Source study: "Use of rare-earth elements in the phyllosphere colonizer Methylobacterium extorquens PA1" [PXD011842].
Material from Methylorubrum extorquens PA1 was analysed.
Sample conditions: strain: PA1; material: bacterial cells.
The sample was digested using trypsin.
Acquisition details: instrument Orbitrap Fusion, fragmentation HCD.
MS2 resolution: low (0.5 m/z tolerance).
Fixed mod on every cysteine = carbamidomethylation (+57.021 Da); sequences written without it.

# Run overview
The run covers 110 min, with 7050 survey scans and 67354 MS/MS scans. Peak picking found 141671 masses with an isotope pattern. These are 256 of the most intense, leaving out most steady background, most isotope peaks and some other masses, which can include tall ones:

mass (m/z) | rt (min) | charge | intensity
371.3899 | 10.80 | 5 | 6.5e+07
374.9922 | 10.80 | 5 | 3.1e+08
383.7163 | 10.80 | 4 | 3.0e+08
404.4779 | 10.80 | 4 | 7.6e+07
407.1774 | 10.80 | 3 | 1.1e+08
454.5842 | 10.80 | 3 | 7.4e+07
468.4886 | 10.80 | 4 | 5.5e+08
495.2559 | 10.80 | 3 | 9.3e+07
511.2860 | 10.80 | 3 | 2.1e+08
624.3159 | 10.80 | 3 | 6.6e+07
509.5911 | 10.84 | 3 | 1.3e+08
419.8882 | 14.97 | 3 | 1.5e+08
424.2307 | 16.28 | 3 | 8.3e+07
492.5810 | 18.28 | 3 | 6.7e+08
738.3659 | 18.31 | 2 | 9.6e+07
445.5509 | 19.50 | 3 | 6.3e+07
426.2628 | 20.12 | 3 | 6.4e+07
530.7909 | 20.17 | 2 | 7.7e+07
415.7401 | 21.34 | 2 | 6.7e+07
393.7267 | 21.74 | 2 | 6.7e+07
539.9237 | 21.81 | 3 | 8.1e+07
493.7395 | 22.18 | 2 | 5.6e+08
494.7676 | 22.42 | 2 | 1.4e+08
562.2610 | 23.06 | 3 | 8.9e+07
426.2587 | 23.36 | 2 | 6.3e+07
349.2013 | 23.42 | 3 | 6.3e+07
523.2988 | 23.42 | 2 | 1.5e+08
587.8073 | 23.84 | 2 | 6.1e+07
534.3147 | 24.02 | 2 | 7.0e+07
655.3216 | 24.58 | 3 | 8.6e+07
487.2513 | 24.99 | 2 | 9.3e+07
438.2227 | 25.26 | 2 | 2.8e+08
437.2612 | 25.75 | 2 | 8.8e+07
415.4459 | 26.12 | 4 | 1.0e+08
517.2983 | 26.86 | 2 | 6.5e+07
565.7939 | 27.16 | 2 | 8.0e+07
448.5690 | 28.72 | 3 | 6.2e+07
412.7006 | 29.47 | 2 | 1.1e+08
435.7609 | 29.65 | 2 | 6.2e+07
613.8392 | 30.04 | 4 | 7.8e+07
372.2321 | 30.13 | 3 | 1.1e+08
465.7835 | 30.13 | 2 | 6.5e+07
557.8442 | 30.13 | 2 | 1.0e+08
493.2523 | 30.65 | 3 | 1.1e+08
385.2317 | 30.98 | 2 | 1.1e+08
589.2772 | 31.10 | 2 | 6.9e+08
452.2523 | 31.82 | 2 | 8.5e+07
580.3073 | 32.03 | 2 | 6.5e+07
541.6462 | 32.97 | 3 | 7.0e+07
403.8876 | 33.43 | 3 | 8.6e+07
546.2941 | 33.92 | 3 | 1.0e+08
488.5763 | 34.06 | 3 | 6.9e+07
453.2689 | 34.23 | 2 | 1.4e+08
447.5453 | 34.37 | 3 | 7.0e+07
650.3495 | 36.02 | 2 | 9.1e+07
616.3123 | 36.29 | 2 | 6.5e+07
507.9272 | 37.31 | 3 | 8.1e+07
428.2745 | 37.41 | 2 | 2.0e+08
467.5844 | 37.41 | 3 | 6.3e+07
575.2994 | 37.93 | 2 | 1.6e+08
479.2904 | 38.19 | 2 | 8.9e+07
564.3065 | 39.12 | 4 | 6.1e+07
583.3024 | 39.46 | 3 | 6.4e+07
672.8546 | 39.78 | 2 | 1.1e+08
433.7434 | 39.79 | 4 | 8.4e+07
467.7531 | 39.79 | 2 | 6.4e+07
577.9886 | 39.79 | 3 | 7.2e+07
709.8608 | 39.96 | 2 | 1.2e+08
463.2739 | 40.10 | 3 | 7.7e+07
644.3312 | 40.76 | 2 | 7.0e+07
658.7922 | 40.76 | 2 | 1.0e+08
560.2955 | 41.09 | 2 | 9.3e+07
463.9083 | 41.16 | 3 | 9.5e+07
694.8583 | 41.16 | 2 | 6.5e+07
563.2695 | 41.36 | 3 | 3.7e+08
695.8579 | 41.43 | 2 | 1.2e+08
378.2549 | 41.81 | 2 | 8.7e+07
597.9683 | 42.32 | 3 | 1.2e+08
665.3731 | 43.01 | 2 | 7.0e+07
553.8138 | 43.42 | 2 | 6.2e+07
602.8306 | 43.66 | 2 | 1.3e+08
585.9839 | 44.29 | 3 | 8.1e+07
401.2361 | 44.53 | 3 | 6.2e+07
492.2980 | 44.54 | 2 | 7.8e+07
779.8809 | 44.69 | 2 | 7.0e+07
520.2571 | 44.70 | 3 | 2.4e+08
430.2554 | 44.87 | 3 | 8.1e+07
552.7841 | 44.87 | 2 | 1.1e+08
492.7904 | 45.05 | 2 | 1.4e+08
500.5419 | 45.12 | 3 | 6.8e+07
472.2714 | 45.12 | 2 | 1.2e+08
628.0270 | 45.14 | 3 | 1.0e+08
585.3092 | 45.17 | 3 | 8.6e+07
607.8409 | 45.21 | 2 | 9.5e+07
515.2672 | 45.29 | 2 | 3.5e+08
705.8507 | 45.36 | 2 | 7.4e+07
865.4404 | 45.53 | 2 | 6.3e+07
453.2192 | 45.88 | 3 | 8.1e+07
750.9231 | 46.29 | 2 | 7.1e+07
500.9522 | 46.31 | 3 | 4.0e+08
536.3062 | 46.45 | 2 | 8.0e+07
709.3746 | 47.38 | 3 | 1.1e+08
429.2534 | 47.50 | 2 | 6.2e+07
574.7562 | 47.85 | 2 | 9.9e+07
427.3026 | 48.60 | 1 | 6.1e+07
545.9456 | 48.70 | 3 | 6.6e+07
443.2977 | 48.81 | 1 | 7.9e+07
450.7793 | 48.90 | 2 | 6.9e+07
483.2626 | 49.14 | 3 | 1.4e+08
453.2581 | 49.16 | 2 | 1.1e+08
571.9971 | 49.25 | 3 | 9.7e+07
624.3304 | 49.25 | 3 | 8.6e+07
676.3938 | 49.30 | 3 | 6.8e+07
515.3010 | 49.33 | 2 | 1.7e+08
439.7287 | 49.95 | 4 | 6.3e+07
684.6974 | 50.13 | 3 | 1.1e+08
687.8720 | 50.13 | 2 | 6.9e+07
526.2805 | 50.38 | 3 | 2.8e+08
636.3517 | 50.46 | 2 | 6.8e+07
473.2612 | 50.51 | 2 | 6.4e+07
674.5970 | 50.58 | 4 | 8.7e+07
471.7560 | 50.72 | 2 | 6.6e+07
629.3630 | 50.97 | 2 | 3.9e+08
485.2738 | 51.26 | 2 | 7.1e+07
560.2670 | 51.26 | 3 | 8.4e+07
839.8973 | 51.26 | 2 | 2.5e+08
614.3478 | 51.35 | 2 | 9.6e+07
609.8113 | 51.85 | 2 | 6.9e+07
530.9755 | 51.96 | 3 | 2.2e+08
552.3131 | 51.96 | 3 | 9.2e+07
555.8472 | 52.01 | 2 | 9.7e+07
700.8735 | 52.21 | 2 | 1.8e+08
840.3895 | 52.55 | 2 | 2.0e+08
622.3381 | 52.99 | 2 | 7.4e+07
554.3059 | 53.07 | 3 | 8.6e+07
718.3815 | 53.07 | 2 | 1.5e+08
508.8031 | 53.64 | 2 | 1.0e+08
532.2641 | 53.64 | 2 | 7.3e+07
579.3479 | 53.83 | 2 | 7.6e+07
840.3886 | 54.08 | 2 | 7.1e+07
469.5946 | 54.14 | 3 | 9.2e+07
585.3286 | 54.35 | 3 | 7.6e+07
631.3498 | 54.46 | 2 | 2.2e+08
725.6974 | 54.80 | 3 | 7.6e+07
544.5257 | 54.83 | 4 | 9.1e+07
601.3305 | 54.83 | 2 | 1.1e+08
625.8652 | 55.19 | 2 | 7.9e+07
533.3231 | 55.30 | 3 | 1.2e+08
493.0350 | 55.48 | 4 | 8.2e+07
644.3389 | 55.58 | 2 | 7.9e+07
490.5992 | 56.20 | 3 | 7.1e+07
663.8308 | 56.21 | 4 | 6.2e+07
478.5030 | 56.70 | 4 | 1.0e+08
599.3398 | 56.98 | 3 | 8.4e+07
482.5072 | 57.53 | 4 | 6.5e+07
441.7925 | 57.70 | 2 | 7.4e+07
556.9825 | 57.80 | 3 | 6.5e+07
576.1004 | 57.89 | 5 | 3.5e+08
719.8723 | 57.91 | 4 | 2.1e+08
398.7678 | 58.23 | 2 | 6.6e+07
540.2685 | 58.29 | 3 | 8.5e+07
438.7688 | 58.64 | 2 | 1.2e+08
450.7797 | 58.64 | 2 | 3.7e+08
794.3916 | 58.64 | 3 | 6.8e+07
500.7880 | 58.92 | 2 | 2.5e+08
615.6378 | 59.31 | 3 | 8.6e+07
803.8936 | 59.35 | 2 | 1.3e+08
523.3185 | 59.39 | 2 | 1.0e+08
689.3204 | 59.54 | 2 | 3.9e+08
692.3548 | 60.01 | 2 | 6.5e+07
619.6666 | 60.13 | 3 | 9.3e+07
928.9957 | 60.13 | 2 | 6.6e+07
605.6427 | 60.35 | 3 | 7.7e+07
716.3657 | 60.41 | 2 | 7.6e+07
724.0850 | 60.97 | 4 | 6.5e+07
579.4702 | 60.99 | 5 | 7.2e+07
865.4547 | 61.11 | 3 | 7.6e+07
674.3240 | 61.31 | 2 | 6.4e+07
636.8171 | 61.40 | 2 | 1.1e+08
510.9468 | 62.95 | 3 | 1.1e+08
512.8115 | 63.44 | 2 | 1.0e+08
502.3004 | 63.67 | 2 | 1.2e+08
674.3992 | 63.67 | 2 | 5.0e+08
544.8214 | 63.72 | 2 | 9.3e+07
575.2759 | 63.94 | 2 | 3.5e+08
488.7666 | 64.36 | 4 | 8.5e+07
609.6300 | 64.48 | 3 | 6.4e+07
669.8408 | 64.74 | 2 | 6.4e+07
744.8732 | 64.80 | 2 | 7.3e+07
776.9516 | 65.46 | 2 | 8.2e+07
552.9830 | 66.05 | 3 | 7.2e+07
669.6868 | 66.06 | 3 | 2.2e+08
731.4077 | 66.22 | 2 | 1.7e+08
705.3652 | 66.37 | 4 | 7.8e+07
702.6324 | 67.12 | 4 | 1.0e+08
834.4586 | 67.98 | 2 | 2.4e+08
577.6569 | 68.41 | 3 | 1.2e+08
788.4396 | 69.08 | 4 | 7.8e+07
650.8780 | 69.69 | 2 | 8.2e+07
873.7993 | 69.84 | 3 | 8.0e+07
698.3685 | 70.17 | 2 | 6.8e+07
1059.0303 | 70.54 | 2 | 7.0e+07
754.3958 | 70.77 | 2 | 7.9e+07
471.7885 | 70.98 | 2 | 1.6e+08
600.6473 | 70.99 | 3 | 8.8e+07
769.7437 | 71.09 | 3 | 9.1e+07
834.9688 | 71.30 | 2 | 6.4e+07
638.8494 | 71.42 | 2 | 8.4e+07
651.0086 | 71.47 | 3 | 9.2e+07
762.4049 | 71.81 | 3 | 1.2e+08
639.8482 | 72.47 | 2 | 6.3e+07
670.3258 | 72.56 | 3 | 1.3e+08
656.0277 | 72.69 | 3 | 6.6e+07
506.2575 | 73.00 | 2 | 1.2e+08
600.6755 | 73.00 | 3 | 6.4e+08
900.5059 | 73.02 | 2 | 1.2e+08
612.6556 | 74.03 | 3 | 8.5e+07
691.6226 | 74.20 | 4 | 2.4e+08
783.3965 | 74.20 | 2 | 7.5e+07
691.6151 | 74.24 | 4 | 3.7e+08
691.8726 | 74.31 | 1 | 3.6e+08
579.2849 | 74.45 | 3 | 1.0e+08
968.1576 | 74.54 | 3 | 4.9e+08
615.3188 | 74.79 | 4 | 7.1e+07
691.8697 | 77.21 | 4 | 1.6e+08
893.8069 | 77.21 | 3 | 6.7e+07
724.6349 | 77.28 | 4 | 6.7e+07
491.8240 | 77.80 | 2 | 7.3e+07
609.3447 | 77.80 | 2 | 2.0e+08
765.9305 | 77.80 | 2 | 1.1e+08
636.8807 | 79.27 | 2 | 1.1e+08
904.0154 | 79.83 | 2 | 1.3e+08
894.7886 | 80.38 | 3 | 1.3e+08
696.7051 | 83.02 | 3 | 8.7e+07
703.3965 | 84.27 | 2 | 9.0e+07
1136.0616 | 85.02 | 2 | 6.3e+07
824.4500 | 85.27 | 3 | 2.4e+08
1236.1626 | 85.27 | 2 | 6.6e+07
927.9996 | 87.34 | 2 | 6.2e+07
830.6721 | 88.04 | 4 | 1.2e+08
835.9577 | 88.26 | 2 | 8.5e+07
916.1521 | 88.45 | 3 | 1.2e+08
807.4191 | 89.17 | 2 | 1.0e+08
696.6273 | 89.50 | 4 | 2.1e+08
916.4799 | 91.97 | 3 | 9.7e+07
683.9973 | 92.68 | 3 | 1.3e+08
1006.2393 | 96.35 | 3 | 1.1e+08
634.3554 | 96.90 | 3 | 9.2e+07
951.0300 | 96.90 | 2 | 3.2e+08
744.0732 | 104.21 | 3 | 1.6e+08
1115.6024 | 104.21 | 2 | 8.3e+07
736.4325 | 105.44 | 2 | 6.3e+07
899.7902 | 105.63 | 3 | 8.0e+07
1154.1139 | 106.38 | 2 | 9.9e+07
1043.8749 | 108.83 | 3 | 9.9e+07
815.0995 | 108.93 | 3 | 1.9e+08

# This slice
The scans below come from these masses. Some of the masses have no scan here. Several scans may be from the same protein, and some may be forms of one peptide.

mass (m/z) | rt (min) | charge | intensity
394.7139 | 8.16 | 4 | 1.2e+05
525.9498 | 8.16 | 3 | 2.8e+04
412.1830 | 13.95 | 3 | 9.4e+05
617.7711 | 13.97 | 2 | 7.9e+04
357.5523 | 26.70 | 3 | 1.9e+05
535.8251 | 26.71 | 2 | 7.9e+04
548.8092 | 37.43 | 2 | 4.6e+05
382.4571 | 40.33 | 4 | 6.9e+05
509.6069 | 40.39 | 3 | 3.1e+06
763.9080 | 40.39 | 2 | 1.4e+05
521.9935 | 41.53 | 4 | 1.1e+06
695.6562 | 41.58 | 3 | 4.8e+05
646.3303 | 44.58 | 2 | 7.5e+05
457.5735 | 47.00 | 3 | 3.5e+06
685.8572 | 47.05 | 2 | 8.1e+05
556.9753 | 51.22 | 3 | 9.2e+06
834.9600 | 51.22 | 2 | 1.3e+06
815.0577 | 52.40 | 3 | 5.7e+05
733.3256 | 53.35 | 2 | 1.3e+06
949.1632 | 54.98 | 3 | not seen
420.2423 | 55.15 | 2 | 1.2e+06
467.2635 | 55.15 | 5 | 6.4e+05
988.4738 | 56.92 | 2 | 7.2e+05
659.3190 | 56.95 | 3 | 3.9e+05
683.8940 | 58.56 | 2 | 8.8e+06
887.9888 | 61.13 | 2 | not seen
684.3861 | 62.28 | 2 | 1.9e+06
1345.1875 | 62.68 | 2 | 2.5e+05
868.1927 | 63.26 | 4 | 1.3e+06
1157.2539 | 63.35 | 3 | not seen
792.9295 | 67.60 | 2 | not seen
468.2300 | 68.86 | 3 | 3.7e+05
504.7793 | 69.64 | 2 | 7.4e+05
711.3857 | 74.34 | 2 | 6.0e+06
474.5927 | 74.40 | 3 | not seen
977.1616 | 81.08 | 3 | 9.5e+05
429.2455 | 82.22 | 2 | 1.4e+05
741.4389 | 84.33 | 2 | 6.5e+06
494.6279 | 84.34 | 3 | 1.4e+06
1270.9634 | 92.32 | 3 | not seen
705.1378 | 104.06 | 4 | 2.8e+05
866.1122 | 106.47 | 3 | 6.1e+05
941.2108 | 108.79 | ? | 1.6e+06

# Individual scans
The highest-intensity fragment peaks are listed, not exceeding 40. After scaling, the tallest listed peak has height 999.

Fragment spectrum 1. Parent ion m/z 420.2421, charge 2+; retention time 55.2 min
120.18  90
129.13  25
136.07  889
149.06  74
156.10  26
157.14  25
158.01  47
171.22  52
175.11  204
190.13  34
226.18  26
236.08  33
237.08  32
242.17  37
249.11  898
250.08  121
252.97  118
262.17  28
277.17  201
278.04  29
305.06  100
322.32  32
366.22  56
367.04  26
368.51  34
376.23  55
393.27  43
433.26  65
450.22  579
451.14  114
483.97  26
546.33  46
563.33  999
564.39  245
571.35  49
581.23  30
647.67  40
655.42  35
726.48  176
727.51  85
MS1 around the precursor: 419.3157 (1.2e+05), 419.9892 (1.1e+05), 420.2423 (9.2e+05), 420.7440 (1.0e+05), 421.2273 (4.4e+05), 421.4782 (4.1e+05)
Candidates:
* LYLGAFR (prob. 0.99)
Fragment matches: {"563.33": "y5", "249.11": "a2", "136.07": "imm(Y)", "450.22": "y4", "564.39": "y5 isotope", "175.11": "y1", "277.17": "b2", "726.48": "y6", "451.14": "y4 isotope", "120.18": "imm(F)", "727.51": "y6 isotope", "433.26": "y4-NH3", "376.23": "y3-NH3", "158.01": "y1-NH3", "546.33": "y5-NH3", "393.27": "y3", "322.32": "y2"}

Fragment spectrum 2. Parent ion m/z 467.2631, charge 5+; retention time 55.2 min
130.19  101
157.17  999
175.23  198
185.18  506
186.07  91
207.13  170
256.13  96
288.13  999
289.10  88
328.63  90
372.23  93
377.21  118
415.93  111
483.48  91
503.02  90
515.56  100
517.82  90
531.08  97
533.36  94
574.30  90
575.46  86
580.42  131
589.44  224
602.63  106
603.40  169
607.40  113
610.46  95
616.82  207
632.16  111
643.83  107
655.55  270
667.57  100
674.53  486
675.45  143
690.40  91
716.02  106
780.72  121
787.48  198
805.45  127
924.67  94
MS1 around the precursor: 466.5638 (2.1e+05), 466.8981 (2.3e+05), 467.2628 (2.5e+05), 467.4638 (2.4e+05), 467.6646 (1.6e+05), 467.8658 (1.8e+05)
Candidates:
* AIALVQQHLHEAPHIASIDLR (prob. 0.99)
Fragment matches: {"157.17": "a2 or y1-H2O", "288.13": "y2", "185.18": "b2", "674.53": "y6", "655.55": "y17+++", "787.48": "y7", "175.23": "y1", "603.40": "y5", "675.45": "y6 isotope", "256.13": "b3", "924.67": "y8"}

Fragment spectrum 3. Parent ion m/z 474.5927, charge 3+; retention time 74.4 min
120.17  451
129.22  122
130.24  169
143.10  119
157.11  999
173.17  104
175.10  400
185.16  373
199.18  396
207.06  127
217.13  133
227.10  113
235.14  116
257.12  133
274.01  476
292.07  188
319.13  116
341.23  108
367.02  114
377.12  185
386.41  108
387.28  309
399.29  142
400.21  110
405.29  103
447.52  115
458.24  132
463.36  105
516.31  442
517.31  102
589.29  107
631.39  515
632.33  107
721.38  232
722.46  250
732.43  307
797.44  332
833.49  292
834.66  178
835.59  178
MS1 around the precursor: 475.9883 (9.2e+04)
Candidates:
* AIFSGLTTDELVR (prob. 0.99)
Fragment matches: {"157.11": "a2 or y1-H2O", "631.39": "y5", "274.01": "y2", "120.17": "imm(F)", "516.31": "y4", "175.10": "y1", "185.16": "b2", "387.28": "y3", "732.43": "y6", "833.49": "y7", "834.66": "y7 isotope", "458.24": "b5-H2O", "367.02": "y6++", "589.29": "b6", "632.33": "y5 isotope", "517.31": "y4 isotope"}

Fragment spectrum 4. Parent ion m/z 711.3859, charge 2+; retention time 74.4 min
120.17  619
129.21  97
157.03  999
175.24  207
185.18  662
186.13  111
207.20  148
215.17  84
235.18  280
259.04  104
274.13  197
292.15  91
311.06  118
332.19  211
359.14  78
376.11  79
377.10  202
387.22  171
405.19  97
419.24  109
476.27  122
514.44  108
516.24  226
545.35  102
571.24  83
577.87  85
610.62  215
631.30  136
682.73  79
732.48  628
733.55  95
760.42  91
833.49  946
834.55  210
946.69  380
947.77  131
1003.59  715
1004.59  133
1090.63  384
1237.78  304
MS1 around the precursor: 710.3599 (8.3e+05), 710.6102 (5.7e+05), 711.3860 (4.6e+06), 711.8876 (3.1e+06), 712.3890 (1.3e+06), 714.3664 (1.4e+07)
The same neutral mass as scan 3, at another charge and at about the same time. The peaks in common include scan 3's b2, y1, y2, y3, y4, y5, y6 and y7.
Candidates:
* AIFSGLTTDELVR (prob. 0.99)
Fragment matches: {"157.03": "a2 or y1-H2O", "833.49": "y7", "1003.59": "y9", "185.18": "b2", "732.48": "y6", "120.17": "imm(F)", "1090.63": "y10", "946.69": "y8", "1237.78": "y11", "516.24": "y4", "332.19": "b3", "834.55": "y7 isotope", "175.24": "y1", "274.13": "y2", "387.22": "y3", "631.30": "y5", "1004.59": "y9 isotope", "947.77": "y8 isotope", "476.27": "b5", "419.24": "b4", "733.55": "y6 isotope", "571.24": "b6-H2O"}

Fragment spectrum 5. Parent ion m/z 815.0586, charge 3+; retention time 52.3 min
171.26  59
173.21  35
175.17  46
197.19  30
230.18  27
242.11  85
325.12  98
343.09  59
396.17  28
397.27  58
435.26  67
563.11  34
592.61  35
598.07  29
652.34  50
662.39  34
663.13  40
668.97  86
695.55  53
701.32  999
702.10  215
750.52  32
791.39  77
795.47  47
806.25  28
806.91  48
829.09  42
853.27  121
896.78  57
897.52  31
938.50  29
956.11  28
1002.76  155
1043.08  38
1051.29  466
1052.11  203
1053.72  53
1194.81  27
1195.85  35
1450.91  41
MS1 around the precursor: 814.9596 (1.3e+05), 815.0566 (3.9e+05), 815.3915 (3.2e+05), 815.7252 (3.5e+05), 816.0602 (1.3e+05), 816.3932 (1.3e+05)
Candidates:
* LGATPPDSPGTPVEADFEAQCKR (prob. 0.99)
Fragment matches: {"701.32": "y19+++", "1051.29": "y19++", "1002.76": "y18++", "853.27": "y15++", "325.12": "b4-H2O", "668.97": "y18+++", "242.11": "b3", "791.39": "y6", "343.09": "b4", "171.26": "b2", "896.78": "y16++", "652.34": "b7", "795.47": "y14-H2O++", "175.17": "y1", "662.39": "y5", "938.50": "y7", "598.07": "y16+++", "396.17": "y6++"}

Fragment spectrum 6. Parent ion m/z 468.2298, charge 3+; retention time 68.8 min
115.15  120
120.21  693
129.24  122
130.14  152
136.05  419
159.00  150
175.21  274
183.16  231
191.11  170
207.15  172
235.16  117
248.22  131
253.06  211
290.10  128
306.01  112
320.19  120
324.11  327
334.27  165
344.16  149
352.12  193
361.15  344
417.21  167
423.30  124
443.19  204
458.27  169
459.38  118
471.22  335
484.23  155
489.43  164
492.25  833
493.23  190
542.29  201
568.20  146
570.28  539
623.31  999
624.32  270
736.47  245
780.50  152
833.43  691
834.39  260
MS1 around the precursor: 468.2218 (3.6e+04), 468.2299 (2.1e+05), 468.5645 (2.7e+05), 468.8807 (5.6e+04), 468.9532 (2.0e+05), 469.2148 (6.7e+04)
Candidates:
* FADHVPLMMWR (prob. 0.99)
Fragment matches: {"623.31": "y4", "492.25": "y3", "120.21": "imm(F)", "833.43": "y6", "570.28": "b5", "361.15": "y2", "471.22": "b4", "175.21": "y1", "624.32": "y4 isotope", "834.39": "y6 isotope", "736.47": "y5", "443.19": "a4", "493.23": "y3 isotope", "191.11": "a2", "417.21": "y6++", "334.27": "b6++ or b3", "780.50": "b7", "159.00": "imm(W)", "344.16": "y2-NH3"}

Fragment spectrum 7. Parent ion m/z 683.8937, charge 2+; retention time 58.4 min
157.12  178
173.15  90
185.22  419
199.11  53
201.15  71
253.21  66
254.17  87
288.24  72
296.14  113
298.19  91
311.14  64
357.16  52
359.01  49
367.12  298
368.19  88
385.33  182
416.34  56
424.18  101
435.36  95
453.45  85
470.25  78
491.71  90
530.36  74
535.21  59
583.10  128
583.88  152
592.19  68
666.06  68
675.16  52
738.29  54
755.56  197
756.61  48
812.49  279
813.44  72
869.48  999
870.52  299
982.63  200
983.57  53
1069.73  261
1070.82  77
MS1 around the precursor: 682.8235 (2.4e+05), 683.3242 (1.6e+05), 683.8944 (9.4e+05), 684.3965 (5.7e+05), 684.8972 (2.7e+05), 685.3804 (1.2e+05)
Candidates:
* ALLSLGGPQNGAIR (prob. 0.99)
Fragment matches: {"869.48": "y9", "185.22": "b2", "870.52": "y9 isotope", "812.49": "y8", "1069.73": "y11", "982.63": "y10", "755.56": "y7", "385.33": "b4", "157.12": "a2 or y1-H2O", "583.10": "y12-H2O++", "435.36": "y9++", "298.19": "b3", "491.71": "y10++", "1070.82": "y11 isotope", "530.36": "y5", "813.44": "y8 isotope", "288.24": "y2", "592.19": "y12++", "416.34": "y4", "983.57": "y10 isotope", "675.16": "precursor-H2O++", "756.61": "y7 isotope"}

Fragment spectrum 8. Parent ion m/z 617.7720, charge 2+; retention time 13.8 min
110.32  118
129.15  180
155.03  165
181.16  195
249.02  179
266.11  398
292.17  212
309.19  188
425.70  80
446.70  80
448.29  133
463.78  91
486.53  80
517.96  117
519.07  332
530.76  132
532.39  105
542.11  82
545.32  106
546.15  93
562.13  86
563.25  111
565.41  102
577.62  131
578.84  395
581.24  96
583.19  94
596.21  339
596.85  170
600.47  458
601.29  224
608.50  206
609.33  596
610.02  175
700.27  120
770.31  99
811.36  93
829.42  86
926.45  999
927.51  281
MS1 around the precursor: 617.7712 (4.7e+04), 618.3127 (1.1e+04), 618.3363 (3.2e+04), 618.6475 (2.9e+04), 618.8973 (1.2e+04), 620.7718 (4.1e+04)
Candidates:
* (carb)-HQPEHDSWR (prob. 0.85)
* other (prob. 0.15)
Fragment matches: {"926.45": "y7", "927.51": "y7 isotope", "292.17": "b2-NH3", "181.16": "b1", "309.19": "b2", "448.29": "y3", "530.76": "b8++", "700.27": "y5", "563.25": "y4", "545.32": "y4-H2O", "770.31": "b6-NH3", "811.36": "y6-H2O", "463.78": "y7++", "829.42": "y6"}

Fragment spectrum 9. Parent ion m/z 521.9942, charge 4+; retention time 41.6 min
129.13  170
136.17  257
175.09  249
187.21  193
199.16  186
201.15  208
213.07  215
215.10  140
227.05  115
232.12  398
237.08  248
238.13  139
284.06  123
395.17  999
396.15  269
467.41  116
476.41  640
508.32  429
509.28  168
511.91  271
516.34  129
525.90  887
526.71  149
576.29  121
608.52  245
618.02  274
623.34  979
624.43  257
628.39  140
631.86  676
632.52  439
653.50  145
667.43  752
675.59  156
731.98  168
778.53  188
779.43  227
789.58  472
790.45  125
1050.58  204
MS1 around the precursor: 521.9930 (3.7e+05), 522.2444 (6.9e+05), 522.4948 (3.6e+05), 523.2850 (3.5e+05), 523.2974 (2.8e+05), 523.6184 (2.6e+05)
Candidates:
* KGDYRESDVPDAEDLYGR (prob. 0.99)
Fragment matches: {"395.17": "y3", "623.34": "y5", "525.90": "b9++", "667.43": "b12++", "631.86": "b11++", "476.41": "b8++", "789.58": "b14++", "508.32": "y4", "232.12": "y2", "396.15": "y3 isotope", "136.17": "imm(Y)", "624.43": "y5 isotope", "175.09": "y1", "1050.58": "b9", "509.28": "y4 isotope", "731.98": "b13++", "215.10": "y2-NH3", "284.06": "b3-NH3"}

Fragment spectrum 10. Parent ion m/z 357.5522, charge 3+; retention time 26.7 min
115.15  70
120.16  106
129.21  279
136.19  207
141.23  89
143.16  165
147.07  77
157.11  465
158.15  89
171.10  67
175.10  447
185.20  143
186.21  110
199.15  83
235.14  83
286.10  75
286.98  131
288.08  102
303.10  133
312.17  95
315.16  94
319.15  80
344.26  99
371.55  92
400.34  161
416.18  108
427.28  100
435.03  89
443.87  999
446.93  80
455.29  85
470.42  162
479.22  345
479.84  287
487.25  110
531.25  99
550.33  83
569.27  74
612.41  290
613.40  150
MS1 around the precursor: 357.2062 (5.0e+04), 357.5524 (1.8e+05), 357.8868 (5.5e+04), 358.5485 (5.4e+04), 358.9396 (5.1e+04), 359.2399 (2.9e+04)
Candidates:
* LASGLGQLRR (prob. 0.99)
Fragment matches: {"443.87": "y8++", "157.11": "a2 or y1-H2O", "175.10": "y1", "479.22": "y9++", "400.34": "y7++", "185.20": "b2", "427.28": "y3-NH3", "315.16": "y5++"}

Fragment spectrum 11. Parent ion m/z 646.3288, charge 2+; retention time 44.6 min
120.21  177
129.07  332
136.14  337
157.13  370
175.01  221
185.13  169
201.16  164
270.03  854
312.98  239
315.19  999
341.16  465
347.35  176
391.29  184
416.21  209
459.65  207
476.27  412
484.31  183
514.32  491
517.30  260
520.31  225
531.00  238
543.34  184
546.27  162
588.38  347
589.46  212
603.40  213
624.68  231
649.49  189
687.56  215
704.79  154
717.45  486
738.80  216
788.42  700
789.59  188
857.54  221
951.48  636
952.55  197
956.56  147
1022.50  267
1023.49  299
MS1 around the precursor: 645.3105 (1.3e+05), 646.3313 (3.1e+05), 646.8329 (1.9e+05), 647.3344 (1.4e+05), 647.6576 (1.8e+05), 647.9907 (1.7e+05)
Candidates:
* GVIAYAEASDPAK (prob. 0.99)
Fragment matches: {"315.19": "y3", "270.03": "b3", "788.42": "y8", "951.48": "y9", "717.45": "y7", "341.16": "b4", "476.27": "y9++ or a5", "157.13": "b2", "588.38": "y6", "136.14": "imm(Y)", "129.07": "a2", "1022.50": "y10", "517.30": "y5", "952.55": "y9 isotope", "789.59": "y8 isotope", "201.16": "y2-NH3"}

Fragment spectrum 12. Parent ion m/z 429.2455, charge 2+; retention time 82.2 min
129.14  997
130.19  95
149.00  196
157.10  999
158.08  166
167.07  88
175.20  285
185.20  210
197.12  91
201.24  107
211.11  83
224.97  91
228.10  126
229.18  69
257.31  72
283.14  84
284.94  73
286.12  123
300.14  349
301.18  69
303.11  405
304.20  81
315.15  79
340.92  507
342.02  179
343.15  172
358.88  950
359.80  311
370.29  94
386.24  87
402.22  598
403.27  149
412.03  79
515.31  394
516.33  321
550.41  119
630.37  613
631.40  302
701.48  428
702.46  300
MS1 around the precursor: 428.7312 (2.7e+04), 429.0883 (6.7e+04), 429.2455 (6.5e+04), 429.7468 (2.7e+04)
Candidates:
* (carb)-LADLVGAR (prob. 0.85)
* other (prob. 0.15)
Fragment matches: {"157.10": "b1", "129.14": "a1", "630.37": "y6", "402.22": "y4", "701.48": "y7", "303.11": "y3", "515.31": "y5", "631.40": "y6 isotope", "175.20": "y1", "343.15": "b3", "403.27": "y4 isotope", "228.10": "b2", "286.12": "y3-NH3", "211.11": "b2-NH3", "315.15": "a3"}

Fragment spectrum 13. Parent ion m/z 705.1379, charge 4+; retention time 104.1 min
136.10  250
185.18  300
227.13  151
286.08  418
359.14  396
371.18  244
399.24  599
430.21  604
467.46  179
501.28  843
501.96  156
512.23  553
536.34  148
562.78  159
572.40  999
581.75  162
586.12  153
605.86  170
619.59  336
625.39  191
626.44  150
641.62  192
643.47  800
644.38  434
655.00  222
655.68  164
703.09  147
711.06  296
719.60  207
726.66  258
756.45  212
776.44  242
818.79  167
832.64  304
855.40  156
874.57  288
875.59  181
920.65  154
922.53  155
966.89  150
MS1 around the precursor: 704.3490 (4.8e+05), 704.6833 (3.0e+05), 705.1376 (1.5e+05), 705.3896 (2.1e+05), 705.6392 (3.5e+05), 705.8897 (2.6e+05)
Candidates:
* ADVILIVGNRPWDGELIAEIAAAAPSR (prob. 0.99)
Fragment matches: {"572.40": "y6", "501.28": "y5", "643.47": "y7", "430.21": "y4", "399.24": "b4", "512.23": "b5", "644.38": "y7 isotope", "286.08": "b3", "359.14": "y3", "756.45": "y8", "625.39": "b6", "818.79": "b15++", "922.53": "b17-H2O++", "966.89": "b18++"}

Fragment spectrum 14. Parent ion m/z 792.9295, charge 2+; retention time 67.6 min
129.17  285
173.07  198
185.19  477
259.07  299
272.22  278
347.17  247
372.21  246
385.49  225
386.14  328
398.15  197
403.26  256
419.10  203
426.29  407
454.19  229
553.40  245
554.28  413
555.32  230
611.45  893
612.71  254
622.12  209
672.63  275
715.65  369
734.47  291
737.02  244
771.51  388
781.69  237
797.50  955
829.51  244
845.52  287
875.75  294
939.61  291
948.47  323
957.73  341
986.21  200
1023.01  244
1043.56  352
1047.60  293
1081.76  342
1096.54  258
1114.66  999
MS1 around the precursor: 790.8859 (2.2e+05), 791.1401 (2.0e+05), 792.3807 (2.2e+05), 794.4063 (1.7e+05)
Candidates:
* SGNLVAFVSVGPANPR (prob. 0.99)
Fragment matches: {"1114.66": "y11", "797.50": "y8", "611.45": "y6", "554.28": "y5", "1043.56": "y10", "386.14": "y3", "259.07": "b3", "875.75": "b9", "272.22": "y2", "1096.54": "y11-H2O", "372.21": "b4", "454.19": "b5-NH3"}

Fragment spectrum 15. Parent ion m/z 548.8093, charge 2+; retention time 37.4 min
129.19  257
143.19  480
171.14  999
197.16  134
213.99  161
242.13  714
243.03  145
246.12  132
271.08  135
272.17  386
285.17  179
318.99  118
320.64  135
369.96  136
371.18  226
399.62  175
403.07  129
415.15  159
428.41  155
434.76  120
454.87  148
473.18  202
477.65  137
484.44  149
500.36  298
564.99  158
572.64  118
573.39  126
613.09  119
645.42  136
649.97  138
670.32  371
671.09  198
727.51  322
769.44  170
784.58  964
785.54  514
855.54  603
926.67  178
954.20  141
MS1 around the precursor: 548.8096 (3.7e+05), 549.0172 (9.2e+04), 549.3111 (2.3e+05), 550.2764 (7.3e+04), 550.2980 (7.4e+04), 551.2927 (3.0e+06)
Candidates:
* VAAAGGGIEVPR (prob. 0.99)
Fragment matches: {"171.14": "b2", "784.58": "y8", "242.13": "b3", "855.54": "y9", "785.54": "y8 isotope", "143.19": "a2", "272.17": "y2", "670.32": "y6", "727.51": "y7", "500.36": "y4", "371.18": "y3", "285.17": "a4", "926.67": "y10", "428.41": "y9++", "484.44": "b7"}

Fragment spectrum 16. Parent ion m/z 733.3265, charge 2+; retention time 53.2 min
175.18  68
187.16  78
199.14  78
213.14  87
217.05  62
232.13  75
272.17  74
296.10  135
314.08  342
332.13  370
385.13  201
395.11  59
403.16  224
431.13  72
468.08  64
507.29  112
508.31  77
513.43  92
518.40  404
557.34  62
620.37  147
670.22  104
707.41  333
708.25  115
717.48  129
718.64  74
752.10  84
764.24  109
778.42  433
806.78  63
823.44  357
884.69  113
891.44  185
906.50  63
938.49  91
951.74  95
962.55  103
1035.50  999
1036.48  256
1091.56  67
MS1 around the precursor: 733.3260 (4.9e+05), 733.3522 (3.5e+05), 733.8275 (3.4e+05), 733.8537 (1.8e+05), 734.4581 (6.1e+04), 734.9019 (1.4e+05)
Against scan 9, this peptide measures about 619.31 Da lighter. The peaks in common include scan 9's y1, y2, y3 and y4. Moved by the same mass: scan 9's b9 to 431.13 (b4 here).
Candidates:
* ESDVPDAEDLYGR (prob. 0.99)
Fragment matches: {"1035.50": "y9", "518.40": "y9++", "332.13": "b3", "823.44": "y7", "314.08": "b3-H2O", "1036.48": "y9 isotope", "403.16": "a4", "938.49": "y8", "199.14": "b2-H2O", "508.31": "y4", "232.13": "y2", "431.13": "b4", "175.18": "y1", "217.05": "b2", "395.11": "y3"}

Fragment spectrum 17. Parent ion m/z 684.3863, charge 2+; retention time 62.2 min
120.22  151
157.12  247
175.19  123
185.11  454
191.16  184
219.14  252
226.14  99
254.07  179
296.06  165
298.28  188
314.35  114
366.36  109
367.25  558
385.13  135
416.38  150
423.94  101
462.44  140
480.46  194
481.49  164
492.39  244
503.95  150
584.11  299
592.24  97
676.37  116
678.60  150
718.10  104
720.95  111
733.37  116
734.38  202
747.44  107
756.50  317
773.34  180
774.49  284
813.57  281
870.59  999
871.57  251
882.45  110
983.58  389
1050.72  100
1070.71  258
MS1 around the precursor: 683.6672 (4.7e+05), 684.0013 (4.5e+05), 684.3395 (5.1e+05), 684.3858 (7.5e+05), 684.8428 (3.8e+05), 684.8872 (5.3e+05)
Against scan 7, the neutral mass is about 0.99 Da heavier. Recurring here: that scan's b2, b3 and y4.
Candidates:
* ALLSLGGPQN(deam)GAIR (prob. 0.90)
Fragment matches: {"870.59": "y9", "367.25": "b4-H2O", "185.11": "b2", "983.58": "y10", "756.50": "y7", "813.57": "y8", "1070.71": "y11", "871.57": "y9 isotope", "157.12": "y1-H2O or a2", "492.39": "y10++", "480.46": "b5-H2O", "298.28": "b3", "416.38": "y4", "175.19": "y1"}

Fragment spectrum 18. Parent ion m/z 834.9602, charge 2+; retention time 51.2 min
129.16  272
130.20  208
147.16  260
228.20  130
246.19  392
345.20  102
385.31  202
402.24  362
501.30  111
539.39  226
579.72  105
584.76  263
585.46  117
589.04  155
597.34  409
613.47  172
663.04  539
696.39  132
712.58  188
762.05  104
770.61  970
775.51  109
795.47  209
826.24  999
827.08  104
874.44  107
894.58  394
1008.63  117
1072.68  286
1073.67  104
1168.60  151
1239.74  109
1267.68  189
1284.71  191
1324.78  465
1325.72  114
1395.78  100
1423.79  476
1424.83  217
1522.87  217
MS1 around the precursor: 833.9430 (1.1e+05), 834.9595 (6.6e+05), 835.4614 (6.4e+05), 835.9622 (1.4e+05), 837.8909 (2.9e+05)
Candidates:
* DVRPDVVLNCVGVVK (prob. 0.95)
Fragment matches: {"826.24": "precursor-H2O++", "663.04": "b12++", "1423.79": "b13", "1324.78": "b12", "894.58": "b8", "246.19": "y2", "402.24": "y4", "129.16": "y1-H2O", "584.76": "b10++", "147.16": "y1", "1424.83": "b13 isotope", "1522.87": "b14", "385.31": "y4-NH3", "1267.68": "b11", "712.58": "b13++", "1168.60": "b10", "228.20": "y2-H2O", "1008.63": "b9", "1325.72": "b12 isotope", "501.30": "y5", "1239.74": "a11", "775.51": "y7", "762.05": "b14++", "345.20": "y3", "1395.78": "a13"}

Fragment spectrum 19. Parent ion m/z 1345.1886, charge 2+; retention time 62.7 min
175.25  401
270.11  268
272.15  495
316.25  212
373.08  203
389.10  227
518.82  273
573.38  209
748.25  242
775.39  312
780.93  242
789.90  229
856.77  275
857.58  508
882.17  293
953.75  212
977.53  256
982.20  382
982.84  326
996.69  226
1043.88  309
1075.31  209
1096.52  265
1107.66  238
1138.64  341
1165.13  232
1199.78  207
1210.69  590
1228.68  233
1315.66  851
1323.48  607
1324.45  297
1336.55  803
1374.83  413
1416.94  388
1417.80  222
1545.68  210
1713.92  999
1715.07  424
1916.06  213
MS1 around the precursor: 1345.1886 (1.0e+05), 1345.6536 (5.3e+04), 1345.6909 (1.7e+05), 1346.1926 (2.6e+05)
Candidates:
* GVIAYAEASDPAKTPAETETAAGVLTR (prob. 0.90)
Fragment matches: {"1315.66": "y13", "1336.55": "precursor-H2O++", "1210.69": "y24++", "1374.83": "b14", "175.25": "y1", "1416.94": "y14", "775.39": "b8", "270.11": "b3", "977.53": "b10", "389.10": "y3", "1417.80": "y14 isotope"}

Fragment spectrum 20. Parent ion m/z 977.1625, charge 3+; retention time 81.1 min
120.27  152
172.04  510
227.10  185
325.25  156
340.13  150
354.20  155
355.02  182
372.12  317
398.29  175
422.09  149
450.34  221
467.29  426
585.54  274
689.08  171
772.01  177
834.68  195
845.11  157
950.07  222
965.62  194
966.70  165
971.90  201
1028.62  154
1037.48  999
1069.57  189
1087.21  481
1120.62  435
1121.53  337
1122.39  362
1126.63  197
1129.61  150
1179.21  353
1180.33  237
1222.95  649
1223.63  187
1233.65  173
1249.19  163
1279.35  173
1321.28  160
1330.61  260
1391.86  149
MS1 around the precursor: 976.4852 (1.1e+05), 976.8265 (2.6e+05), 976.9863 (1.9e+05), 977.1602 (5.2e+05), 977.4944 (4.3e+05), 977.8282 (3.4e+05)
Candidates: no peptide assigned

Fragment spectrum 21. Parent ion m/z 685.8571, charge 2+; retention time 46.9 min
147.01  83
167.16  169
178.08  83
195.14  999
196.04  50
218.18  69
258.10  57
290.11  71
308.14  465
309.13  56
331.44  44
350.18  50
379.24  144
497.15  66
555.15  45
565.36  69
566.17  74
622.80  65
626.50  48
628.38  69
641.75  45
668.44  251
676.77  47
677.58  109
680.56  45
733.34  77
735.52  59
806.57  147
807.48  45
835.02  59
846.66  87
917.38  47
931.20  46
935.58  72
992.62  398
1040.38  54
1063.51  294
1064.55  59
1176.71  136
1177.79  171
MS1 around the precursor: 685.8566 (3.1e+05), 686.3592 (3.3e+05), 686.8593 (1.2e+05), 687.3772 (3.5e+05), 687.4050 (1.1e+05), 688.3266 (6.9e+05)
Candidates:
* GHLAGEAAFADLAK (prob. 0.99)
Fragment matches: {"195.14": "b2", "308.14": "b3", "992.62": "y10", "1063.51": "y11", "167.16": "a2", "806.57": "y8", "379.24": "b4", "1176.71": "y12", "147.01": "y1", "178.08": "b2-NH3", "935.58": "y9", "290.11": "b3-H2O", "565.36": "b6", "218.18": "y2", "735.52": "y7", "1064.55": "y11 isotope", "807.48": "y8 isotope", "331.44": "y3"}

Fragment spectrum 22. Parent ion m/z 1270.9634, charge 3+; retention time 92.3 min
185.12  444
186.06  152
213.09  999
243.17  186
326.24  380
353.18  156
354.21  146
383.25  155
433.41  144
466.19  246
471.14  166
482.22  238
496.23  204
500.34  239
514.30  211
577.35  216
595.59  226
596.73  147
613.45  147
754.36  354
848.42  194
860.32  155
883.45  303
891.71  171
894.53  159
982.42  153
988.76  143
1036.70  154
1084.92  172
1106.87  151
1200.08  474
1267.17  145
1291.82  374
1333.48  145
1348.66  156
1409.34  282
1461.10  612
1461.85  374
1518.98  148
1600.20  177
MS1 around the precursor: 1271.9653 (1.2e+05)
Candidates:
* IVIESAYDPAGIALGASIACSGPCLTAVAVEPHGAGCR (prob. 0.60)
* other (prob. 0.40)
Fragment matches: {"213.09": "b2", "1461.10": "y30++", "185.12": "a2", "326.24": "b3", "1291.82": "y26++", "754.36": "y7", "883.45": "y8", "514.30": "a5", "1600.20": "y32++", "891.71": "b8", "982.42": "y9", "613.45": "b6", "988.76": "b9"}

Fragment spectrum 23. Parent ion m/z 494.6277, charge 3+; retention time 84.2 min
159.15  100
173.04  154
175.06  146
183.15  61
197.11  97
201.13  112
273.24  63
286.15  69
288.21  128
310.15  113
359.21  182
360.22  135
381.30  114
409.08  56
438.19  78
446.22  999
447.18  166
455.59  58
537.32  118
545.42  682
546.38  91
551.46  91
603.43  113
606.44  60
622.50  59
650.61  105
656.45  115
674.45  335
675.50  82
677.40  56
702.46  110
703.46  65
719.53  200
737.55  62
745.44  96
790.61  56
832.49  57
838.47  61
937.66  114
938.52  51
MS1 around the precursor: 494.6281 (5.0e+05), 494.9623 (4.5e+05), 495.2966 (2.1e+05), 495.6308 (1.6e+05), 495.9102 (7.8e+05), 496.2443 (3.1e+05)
Candidates:
* VPVLAGLSAEVSALR (prob. 0.99)
Fragment matches: {"446.22": "y4", "545.42": "y5", "674.45": "y6", "719.53": "b8-H2O", "359.21": "y3", "447.18": "y4 isotope", "175.06": "y1", "288.21": "y2", "537.32": "b6 or y11++", "656.45": "y6-H2O", "937.66": "b10", "381.30": "a4", "650.61": "b7", "197.11": "b2", "745.44": "y7", "546.38": "y5 isotope", "675.50": "y6 isotope", "273.24": "y5++", "737.55": "b8", "832.49": "y8", "790.61": "b9-H2O", "938.52": "b10 isotope"}

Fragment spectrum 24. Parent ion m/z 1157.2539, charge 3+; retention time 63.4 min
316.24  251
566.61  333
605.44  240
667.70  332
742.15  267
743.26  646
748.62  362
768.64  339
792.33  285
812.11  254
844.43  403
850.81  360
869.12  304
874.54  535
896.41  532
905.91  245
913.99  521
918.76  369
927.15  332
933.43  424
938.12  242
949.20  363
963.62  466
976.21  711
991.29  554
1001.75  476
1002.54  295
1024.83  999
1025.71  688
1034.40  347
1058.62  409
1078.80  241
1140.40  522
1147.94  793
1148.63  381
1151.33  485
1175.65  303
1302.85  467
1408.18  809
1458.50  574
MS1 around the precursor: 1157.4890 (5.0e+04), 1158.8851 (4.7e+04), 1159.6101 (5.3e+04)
Candidates:
* QLGQQTPLPASPEAAQLDRVPNPHADTDYLAR (prob. 0.90)
Fragment matches: {"1408.18": "y26++ or b27-H2O++", "1458.50": "y27++", "991.29": "y17++", "1151.33": "precursor-H2O+++", "1001.75": "b19++", "1302.85": "y24++", "963.62": "b9", "1034.40": "b10", "927.15": "y16++", "869.12": "y24+++"}

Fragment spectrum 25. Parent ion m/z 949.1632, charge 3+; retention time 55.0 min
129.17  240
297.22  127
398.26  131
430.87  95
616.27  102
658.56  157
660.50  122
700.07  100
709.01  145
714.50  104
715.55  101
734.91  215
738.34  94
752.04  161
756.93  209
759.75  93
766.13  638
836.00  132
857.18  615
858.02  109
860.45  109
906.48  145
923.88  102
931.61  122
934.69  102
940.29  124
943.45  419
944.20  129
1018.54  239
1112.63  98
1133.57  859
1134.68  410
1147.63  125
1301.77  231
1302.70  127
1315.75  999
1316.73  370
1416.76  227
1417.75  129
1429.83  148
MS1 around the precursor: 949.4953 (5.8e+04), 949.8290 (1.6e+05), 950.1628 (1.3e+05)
Relative to scan 19, this peptide measures about 156.11 Da heavier. The peaks in common include scan 19's y13 and y14. Shifted by that mass: that scan's b8 to 931.61 (b9 here), b10 to 1133.57 (b11 here).
Candidates:
* RGVIAYAEASDPAKTPAETETAAGVLTR (prob. 0.90)
Fragment matches: {"1315.75": "y13", "1133.57": "b11", "766.13": "b15++", "857.18": "y17++", "943.45": "precursor-H2O+++", "1134.68": "b11 isotope", "129.17": "a1", "1018.54": "y10 or b10", "1301.77": "b13", "1416.76": "y14", "756.93": "b15-H2O++", "658.56": "y13++", "1429.83": "b14", "709.01": "y14++", "1417.75": "y14 isotope", "1302.70": "b13 isotope", "1147.63": "y11", "660.50": "b6", "931.61": "b9", "860.45": "b8", "714.50": "b7-NH3 or b21-H2O+++", "616.27": "y6 or b12++", "430.87": "b8++"}

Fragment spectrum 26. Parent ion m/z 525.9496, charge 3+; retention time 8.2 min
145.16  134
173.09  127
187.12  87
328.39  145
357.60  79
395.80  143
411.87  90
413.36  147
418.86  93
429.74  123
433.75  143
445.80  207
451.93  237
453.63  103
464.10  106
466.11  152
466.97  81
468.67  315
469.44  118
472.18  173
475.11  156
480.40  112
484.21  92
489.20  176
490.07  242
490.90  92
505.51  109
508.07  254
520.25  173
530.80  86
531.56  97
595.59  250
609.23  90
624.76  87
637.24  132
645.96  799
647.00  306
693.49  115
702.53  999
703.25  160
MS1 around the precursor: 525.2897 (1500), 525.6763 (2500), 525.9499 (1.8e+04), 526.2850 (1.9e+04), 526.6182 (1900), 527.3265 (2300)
Candidates:
* ATLTETGHRHPVTR (prob. 0.99)
Fragment matches: {"702.53": "y12++", "645.96": "y11++", "468.67": "y12+++", "595.59": "y10++", "451.93": "y7++", "520.25": "precursor-H2O+++", "472.18": "y4", "145.16": "a2", "173.09": "b2", "480.40": "y8++", "484.21": "b9++", "609.23": "y5", "530.80": "y9++"}

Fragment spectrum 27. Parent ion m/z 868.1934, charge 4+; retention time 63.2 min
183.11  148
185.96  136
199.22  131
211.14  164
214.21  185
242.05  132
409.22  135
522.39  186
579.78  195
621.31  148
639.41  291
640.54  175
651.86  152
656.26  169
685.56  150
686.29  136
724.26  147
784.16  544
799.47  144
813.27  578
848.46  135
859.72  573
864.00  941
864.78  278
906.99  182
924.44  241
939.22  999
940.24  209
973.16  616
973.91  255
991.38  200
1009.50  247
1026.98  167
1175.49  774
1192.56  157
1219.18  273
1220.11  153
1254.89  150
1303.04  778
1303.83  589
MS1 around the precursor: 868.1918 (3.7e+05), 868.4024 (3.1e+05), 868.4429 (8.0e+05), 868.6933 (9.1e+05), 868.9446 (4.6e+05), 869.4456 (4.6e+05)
Candidates:
* QLGQQTPLPASPEAAQLDRVPNPHADTDYLAR (prob. 0.90)
Fragment matches: {"939.22": "y26+++", "864.00": "precursor-H2O++++", "1303.04": "y24++", "1175.49": "y21++", "784.16": "y21+++", "639.41": "b6-NH3", "924.44": "y8", "991.38": "y17++", "579.78": "y10++", "522.39": "y4", "214.21": "a2 or b4++", "656.26": "b6", "1026.98": "y18++", "685.56": "y12++", "409.22": "b4-H2O", "848.46": "b8-H2O", "242.05": "b2"}

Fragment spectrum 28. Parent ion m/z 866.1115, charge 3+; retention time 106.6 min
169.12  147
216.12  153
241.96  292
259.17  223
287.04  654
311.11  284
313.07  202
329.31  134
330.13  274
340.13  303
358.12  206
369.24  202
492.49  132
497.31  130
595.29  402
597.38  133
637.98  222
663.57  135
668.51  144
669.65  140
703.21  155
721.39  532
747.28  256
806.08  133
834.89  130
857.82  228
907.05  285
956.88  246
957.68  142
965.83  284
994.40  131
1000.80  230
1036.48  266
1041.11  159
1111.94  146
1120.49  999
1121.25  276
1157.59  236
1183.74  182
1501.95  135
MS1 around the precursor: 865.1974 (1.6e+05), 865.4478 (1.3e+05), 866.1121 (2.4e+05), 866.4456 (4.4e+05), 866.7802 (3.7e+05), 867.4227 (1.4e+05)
Candidates:
* ASGAAPAAAWIEGFLEDSGTVLIHGR (prob. 0.90)
Fragment matches: {"1120.49": "y21++", "287.04": "b4", "595.29": "y5", "340.13": "b5-H2O", "241.96": "y4++", "330.13": "a5", "1036.48": "y10-H2O or y19++", "747.28": "y21+++", "1000.80": "y18++", "259.17": "a4", "358.12": "b5", "369.24": "y3", "216.12": "b3", "668.51": "b9", "597.38": "b8"}

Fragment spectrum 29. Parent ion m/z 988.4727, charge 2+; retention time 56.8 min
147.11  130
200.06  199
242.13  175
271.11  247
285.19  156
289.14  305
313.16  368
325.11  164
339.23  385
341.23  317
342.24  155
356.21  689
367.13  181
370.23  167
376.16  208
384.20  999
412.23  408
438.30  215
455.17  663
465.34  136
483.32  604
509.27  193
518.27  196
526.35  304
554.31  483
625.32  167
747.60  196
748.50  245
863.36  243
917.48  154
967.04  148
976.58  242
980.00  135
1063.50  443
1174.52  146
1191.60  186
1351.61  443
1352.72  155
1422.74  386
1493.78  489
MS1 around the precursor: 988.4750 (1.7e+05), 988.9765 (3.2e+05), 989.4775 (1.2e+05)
Candidates:
* AAAGLVAACQSLDDDAASAAK (prob. 0.99)
Fragment matches: {"384.20": "b5", "356.21": "a5", "483.32": "b6", "1493.78": "y15", "554.31": "b7", "1063.50": "y11", "1351.61": "y13", "1422.74": "y14", "289.14": "y3", "526.35": "a7", "271.11": "b4", "748.50": "y8", "863.36": "y9", "976.58": "y10", "376.16": "y4", "200.06": "y2-H2O", "747.60": "y15++", "518.27": "y6", "1191.60": "y12", "625.32": "b8", "1352.72": "y13 isotope", "917.48": "y19++", "1174.52": "y12-NH3", "465.34": "b6-H2O", "147.11": "y1"}

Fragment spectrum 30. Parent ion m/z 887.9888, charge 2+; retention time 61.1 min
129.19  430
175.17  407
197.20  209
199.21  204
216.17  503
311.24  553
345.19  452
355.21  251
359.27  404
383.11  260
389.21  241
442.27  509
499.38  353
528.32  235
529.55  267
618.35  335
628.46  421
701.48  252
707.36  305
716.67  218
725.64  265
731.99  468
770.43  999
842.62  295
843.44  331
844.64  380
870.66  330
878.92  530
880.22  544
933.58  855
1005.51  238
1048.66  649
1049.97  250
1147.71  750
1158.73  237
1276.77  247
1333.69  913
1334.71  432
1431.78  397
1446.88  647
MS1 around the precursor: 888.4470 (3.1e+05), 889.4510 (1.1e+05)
Candidates:
* SKLLGEVDYPNAVTLR (prob. 0.99)
Fragment matches: {"770.43": "y7", "1333.69": "y12", "933.58": "y8", "1147.71": "y10", "1048.66": "y9", "1446.88": "y13", "311.24": "b3-H2O", "878.92": "precursor-H2O++", "442.27": "b4", "216.17": "b2", "1334.71": "y12 isotope", "628.46": "b6", "175.17": "y1", "844.64": "y15++", "499.38": "b5", "842.62": "b8", "1276.77": "y11", "389.21": "y3", "1005.51": "b9", "199.21": "b2-NH3"}

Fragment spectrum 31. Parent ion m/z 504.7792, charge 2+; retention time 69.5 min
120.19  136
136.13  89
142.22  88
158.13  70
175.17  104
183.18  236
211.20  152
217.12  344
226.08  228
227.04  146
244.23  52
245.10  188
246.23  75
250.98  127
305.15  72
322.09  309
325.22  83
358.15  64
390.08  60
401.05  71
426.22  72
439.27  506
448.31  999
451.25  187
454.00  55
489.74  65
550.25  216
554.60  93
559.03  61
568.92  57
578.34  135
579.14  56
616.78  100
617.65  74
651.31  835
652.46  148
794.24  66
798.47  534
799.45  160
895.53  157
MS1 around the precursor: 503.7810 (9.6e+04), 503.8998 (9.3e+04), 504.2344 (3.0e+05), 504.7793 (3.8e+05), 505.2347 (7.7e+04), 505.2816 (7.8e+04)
Candidates:
* LPFTVEFR (prob. 0.99)
Fragment matches: {"448.31": "y7++", "651.31": "y5", "798.47": "y6", "439.27": "y7-H2O++", "322.09": "y2", "183.18": "a2", "550.25": "y4", "451.25": "y3", "799.45": "y6 isotope", "895.53": "y7", "211.20": "b2", "652.46": "y5 isotope", "120.19": "imm(F)", "175.17": "y1", "305.15": "y2-NH3", "158.13": "y1-NH3", "358.15": "b3"}

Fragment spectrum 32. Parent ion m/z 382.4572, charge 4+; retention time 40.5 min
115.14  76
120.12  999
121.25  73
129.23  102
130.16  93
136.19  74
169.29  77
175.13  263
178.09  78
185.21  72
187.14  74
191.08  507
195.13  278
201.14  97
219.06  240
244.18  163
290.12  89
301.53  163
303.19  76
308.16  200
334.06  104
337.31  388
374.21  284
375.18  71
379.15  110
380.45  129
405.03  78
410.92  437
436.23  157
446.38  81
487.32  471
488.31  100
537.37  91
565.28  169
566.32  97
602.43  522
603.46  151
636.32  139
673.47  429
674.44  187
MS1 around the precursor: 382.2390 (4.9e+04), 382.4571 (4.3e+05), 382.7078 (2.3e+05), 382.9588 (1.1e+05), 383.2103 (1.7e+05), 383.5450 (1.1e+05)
Against scan 21, the neutral mass is about 156.10 Da heavier. Shared peaks include scan 21's b2, b3, b4 and b6. Moved by the same mass: scan 21's y1 to 303.19 (y2 here), y2 to 374.21 (y3 here), y3 to 487.32 (y4 here).
Candidates:
* GHLAGEAAFADLAKR (prob. 0.99)
Fragment matches: {"120.12": "imm(F)", "602.43": "y5", "487.32": "y4", "410.92": "y7++", "673.47": "y6", "337.31": "y6++", "374.21": "y3", "195.13": "b2", "175.13": "y1", "308.16": "b3", "674.44": "y6 isotope", "565.28": "b6", "244.18": "y4++", "436.23": "b5", "603.46": "y5 isotope", "636.32": "b7", "379.15": "b4", "488.31": "y4 isotope", "537.37": "y10-H2O++ or a6", "290.12": "b3-H2O", "446.38": "y8++", "178.09": "b2-NH3", "303.19": "y2", "375.18": "y3 isotope"}

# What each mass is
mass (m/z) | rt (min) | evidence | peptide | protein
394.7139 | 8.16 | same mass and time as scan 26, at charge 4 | ATLTETGHRHPVTR | Glutamine amidotransferase domain-containing protein (A0AAX3WL76)
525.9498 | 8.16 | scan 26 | ATLTETGHRHPVTR | Glutamine amidotransferase domain-containing protein (A0AAX3WL76)
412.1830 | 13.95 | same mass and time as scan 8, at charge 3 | (carb)-HQPEHDSWR | Tungsten-containing formylmethanofuran dehydrogenase, subunit B (A0ABF7PFG9)
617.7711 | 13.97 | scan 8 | (carb)-HQPEHDSWR | Tungsten-containing formylmethanofuran dehydrogenase, subunit B (A0ABF7PFG9)
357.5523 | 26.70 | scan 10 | LASGLGQLRR | histidine kinase (A0AAX3WIP0)
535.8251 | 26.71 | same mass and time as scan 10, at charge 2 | LASGLGQLRR | histidine kinase (A0AAX3WIP0)
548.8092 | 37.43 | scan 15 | VAAAGGGIEVPR | Glutamine amidotransferase domain-containing protein (A0AAX3WL76)
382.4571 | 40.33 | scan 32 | GHLAGEAAFADLAKR | Tungsten-containing formylmethanofuran dehydrogenase, subunit B (A0ABF7PFG9)
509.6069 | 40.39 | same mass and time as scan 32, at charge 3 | GHLAGEAAFADLAKR | Tungsten-containing formylmethanofuran dehydrogenase, subunit B (A0ABF7PFG9)
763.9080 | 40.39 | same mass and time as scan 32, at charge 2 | GHLAGEAAFADLAKR | Tungsten-containing formylmethanofuran dehydrogenase, subunit B (A0ABF7PFG9)
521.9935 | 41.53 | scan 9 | KGDYRESDVPDAEDLYGR | dTDP-4-dehydrorhamnose reductase (A0A2N9ALN2)
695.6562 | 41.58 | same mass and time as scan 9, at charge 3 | KGDYRESDVPDAEDLYGR | dTDP-4-dehydrorhamnose reductase (A0A2N9ALN2)
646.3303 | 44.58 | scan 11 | GVIAYAEASDPAK | Tungsten-containing formylmethanofuran dehydrogenase, subunit B (A0ABF7PFG9)
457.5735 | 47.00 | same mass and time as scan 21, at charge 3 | GHLAGEAAFADLAK | Tungsten-containing formylmethanofuran dehydrogenase, subunit B (A0ABF7PFG9)
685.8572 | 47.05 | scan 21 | GHLAGEAAFADLAK | Tungsten-containing formylmethanofuran dehydrogenase, subunit B (A0ABF7PFG9)
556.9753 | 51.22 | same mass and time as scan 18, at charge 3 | DVRPDVVLNCVGVVK | dTDP-4-dehydrorhamnose reductase (A0A2N9ALN2)
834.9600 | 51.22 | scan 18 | DVRPDVVLNCVGVVK | dTDP-4-dehydrorhamnose reductase (A0A2N9ALN2)
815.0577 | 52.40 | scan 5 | LGATPPDSPGTPVEADFEAQCKR | Uncharacterized protein (A0AAX3WJ37)
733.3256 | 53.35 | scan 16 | ESDVPDAEDLYGR | dTDP-4-dehydrorhamnose reductase (A0A2N9ALN2)
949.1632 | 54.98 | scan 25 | RGVIAYAEASDPAKTPAETETAAGVLTR | Tungsten-containing formylmethanofuran dehydrogenase, subunit B (A0ABF7PFG9)
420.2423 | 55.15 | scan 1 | LYLGAFR | queF
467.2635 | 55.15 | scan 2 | AIALVQQHLHEAPHIASIDLR | histidine kinase (A0AAX3WIP0)
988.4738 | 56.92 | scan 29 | AAAGLVAACQSLDDDAASAAK | Uncharacterized protein (A0AAX3WJ37)
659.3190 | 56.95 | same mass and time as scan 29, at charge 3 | AAAGLVAACQSLDDDAASAAK | Uncharacterized protein (A0AAX3WJ37)
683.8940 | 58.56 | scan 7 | ALLSLGGPQNGAIR | Tungsten-containing formylmethanofuran dehydrogenase, subunit B (A0ABF7PFG9)
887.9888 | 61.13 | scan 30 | SKLLGEVDYPNAVTLR | dTDP-4-dehydrorhamnose reductase (A0A2N9ALN2)
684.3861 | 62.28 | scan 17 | ALLSLGGPQN(deam)GAIR | Tungsten-containing formylmethanofuran dehydrogenase, subunit B (A0ABF7PFG9)
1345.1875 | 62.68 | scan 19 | GVIAYAEASDPAKTPAETETAAGVLTR | Tungsten-containing formylmethanofuran dehydrogenase, subunit B (A0ABF7PFG9)
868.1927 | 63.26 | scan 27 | QLGQQTPLPASPEAAQLDRVPNPHADTDYLAR | queF
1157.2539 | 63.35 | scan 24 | QLGQQTPLPASPEAAQLDRVPNPHADTDYLAR | queF
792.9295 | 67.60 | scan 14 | SGNLVAFVSVGPANPR | Glutamine amidotransferase domain-containing protein (A0AAX3WL76)
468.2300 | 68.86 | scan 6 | FADHVPLMMWR | histidine kinase (A0AAX3WIP0)
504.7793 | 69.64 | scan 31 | LPFTVEFR | histidine kinase (A0AAX3WIP0)
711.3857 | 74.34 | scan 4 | AIFSGLTTDELVR | dTDP-4-dehydrorhamnose reductase (A0A2N9ALN2)
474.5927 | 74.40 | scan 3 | AIFSGLTTDELVR | dTDP-4-dehydrorhamnose reductase (A0A2N9ALN2)
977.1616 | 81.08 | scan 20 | not assigned | -
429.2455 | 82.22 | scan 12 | (carb)-LADLVGAR | dTDP-4-dehydrorhamnose reductase (A0A2N9ALN2)
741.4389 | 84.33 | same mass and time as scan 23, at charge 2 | VPVLAGLSAEVSALR | Tungsten-containing formylmethanofuran dehydrogenase, subunit B (A0ABF7PFG9)
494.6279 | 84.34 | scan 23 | VPVLAGLSAEVSALR | Tungsten-containing formylmethanofuran dehydrogenase, subunit B (A0ABF7PFG9)
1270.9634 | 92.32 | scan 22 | IVIESAYDPAGIALGASIACSGPCLTAVAVEPHGAGCR (uncertain) | ribE, if the peptide is right
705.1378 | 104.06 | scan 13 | ADVILIVGNRPWDGELIAEIAAAAPSR | Tungsten-containing formylmethanofuran dehydrogenase, subunit B (A0ABF7PFG9)
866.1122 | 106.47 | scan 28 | ASGAAPAAAWIEGFLEDSGTVLIHGR | Uncharacterized protein (A0AAX3WJ37)
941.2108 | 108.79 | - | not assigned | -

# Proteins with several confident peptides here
- Scans 1, 24 and 27: 2 peptides of NADPH-dependent 7-cyano-7-deazaguanine reductase (queF, A9W6G8, Methylorubrum extorquens). These scans cover residues 10-41 and 80-86 of its 153 residues.
- Scans 2, 6, 10 and 31: 4 peptides of histidine kinase (KEC54_02095, A0AAX3WIP0, Methylorubrum extorquens). These scans cover residues 29-39, 93-100, 197-217 and 223-232 of its 359 residues.
- Scans 3, 4, 9, 12, 16, 18 and 30: 6 peptides of dTDP-4-dehydrorhamnose reductase (TK0001_1611, A0A2N9ALN2, Methylorubrum extorquens). These scans cover residues 56-70, 95-102, 116-149 and 180-192 of its 281 residues.
- Scans 5, 28 and 29: 3 peptides of Uncharacterized protein (KEC54_08730, A0AAX3WJ37, Methylorubrum extorquens). These scans cover residues 376-398, 566-586 and 655-680 of its 773 residues.
- Scans 7, 8, 11, 13, 17, 19, 21, 23, 25 and 32: 9 peptides of Tungsten-containing formylmethanofuran dehydrogenase, subunit B (Mext_1827, A0ABF7PFG9, Methylorubrum extorquens). These scans cover residues 28-42, 87-113, 122-135, 159-173, 243-251 and 323-350 of its 362 residues.
- Scans 14, 15 and 26: 3 peptides of Glutamine amidotransferase domain-containing protein (KEC54_08455, A0AAX3WL76, Methylorubrum extorquens). These scans cover residues 414-427, 583-598 and 624-635 of its 696 residues.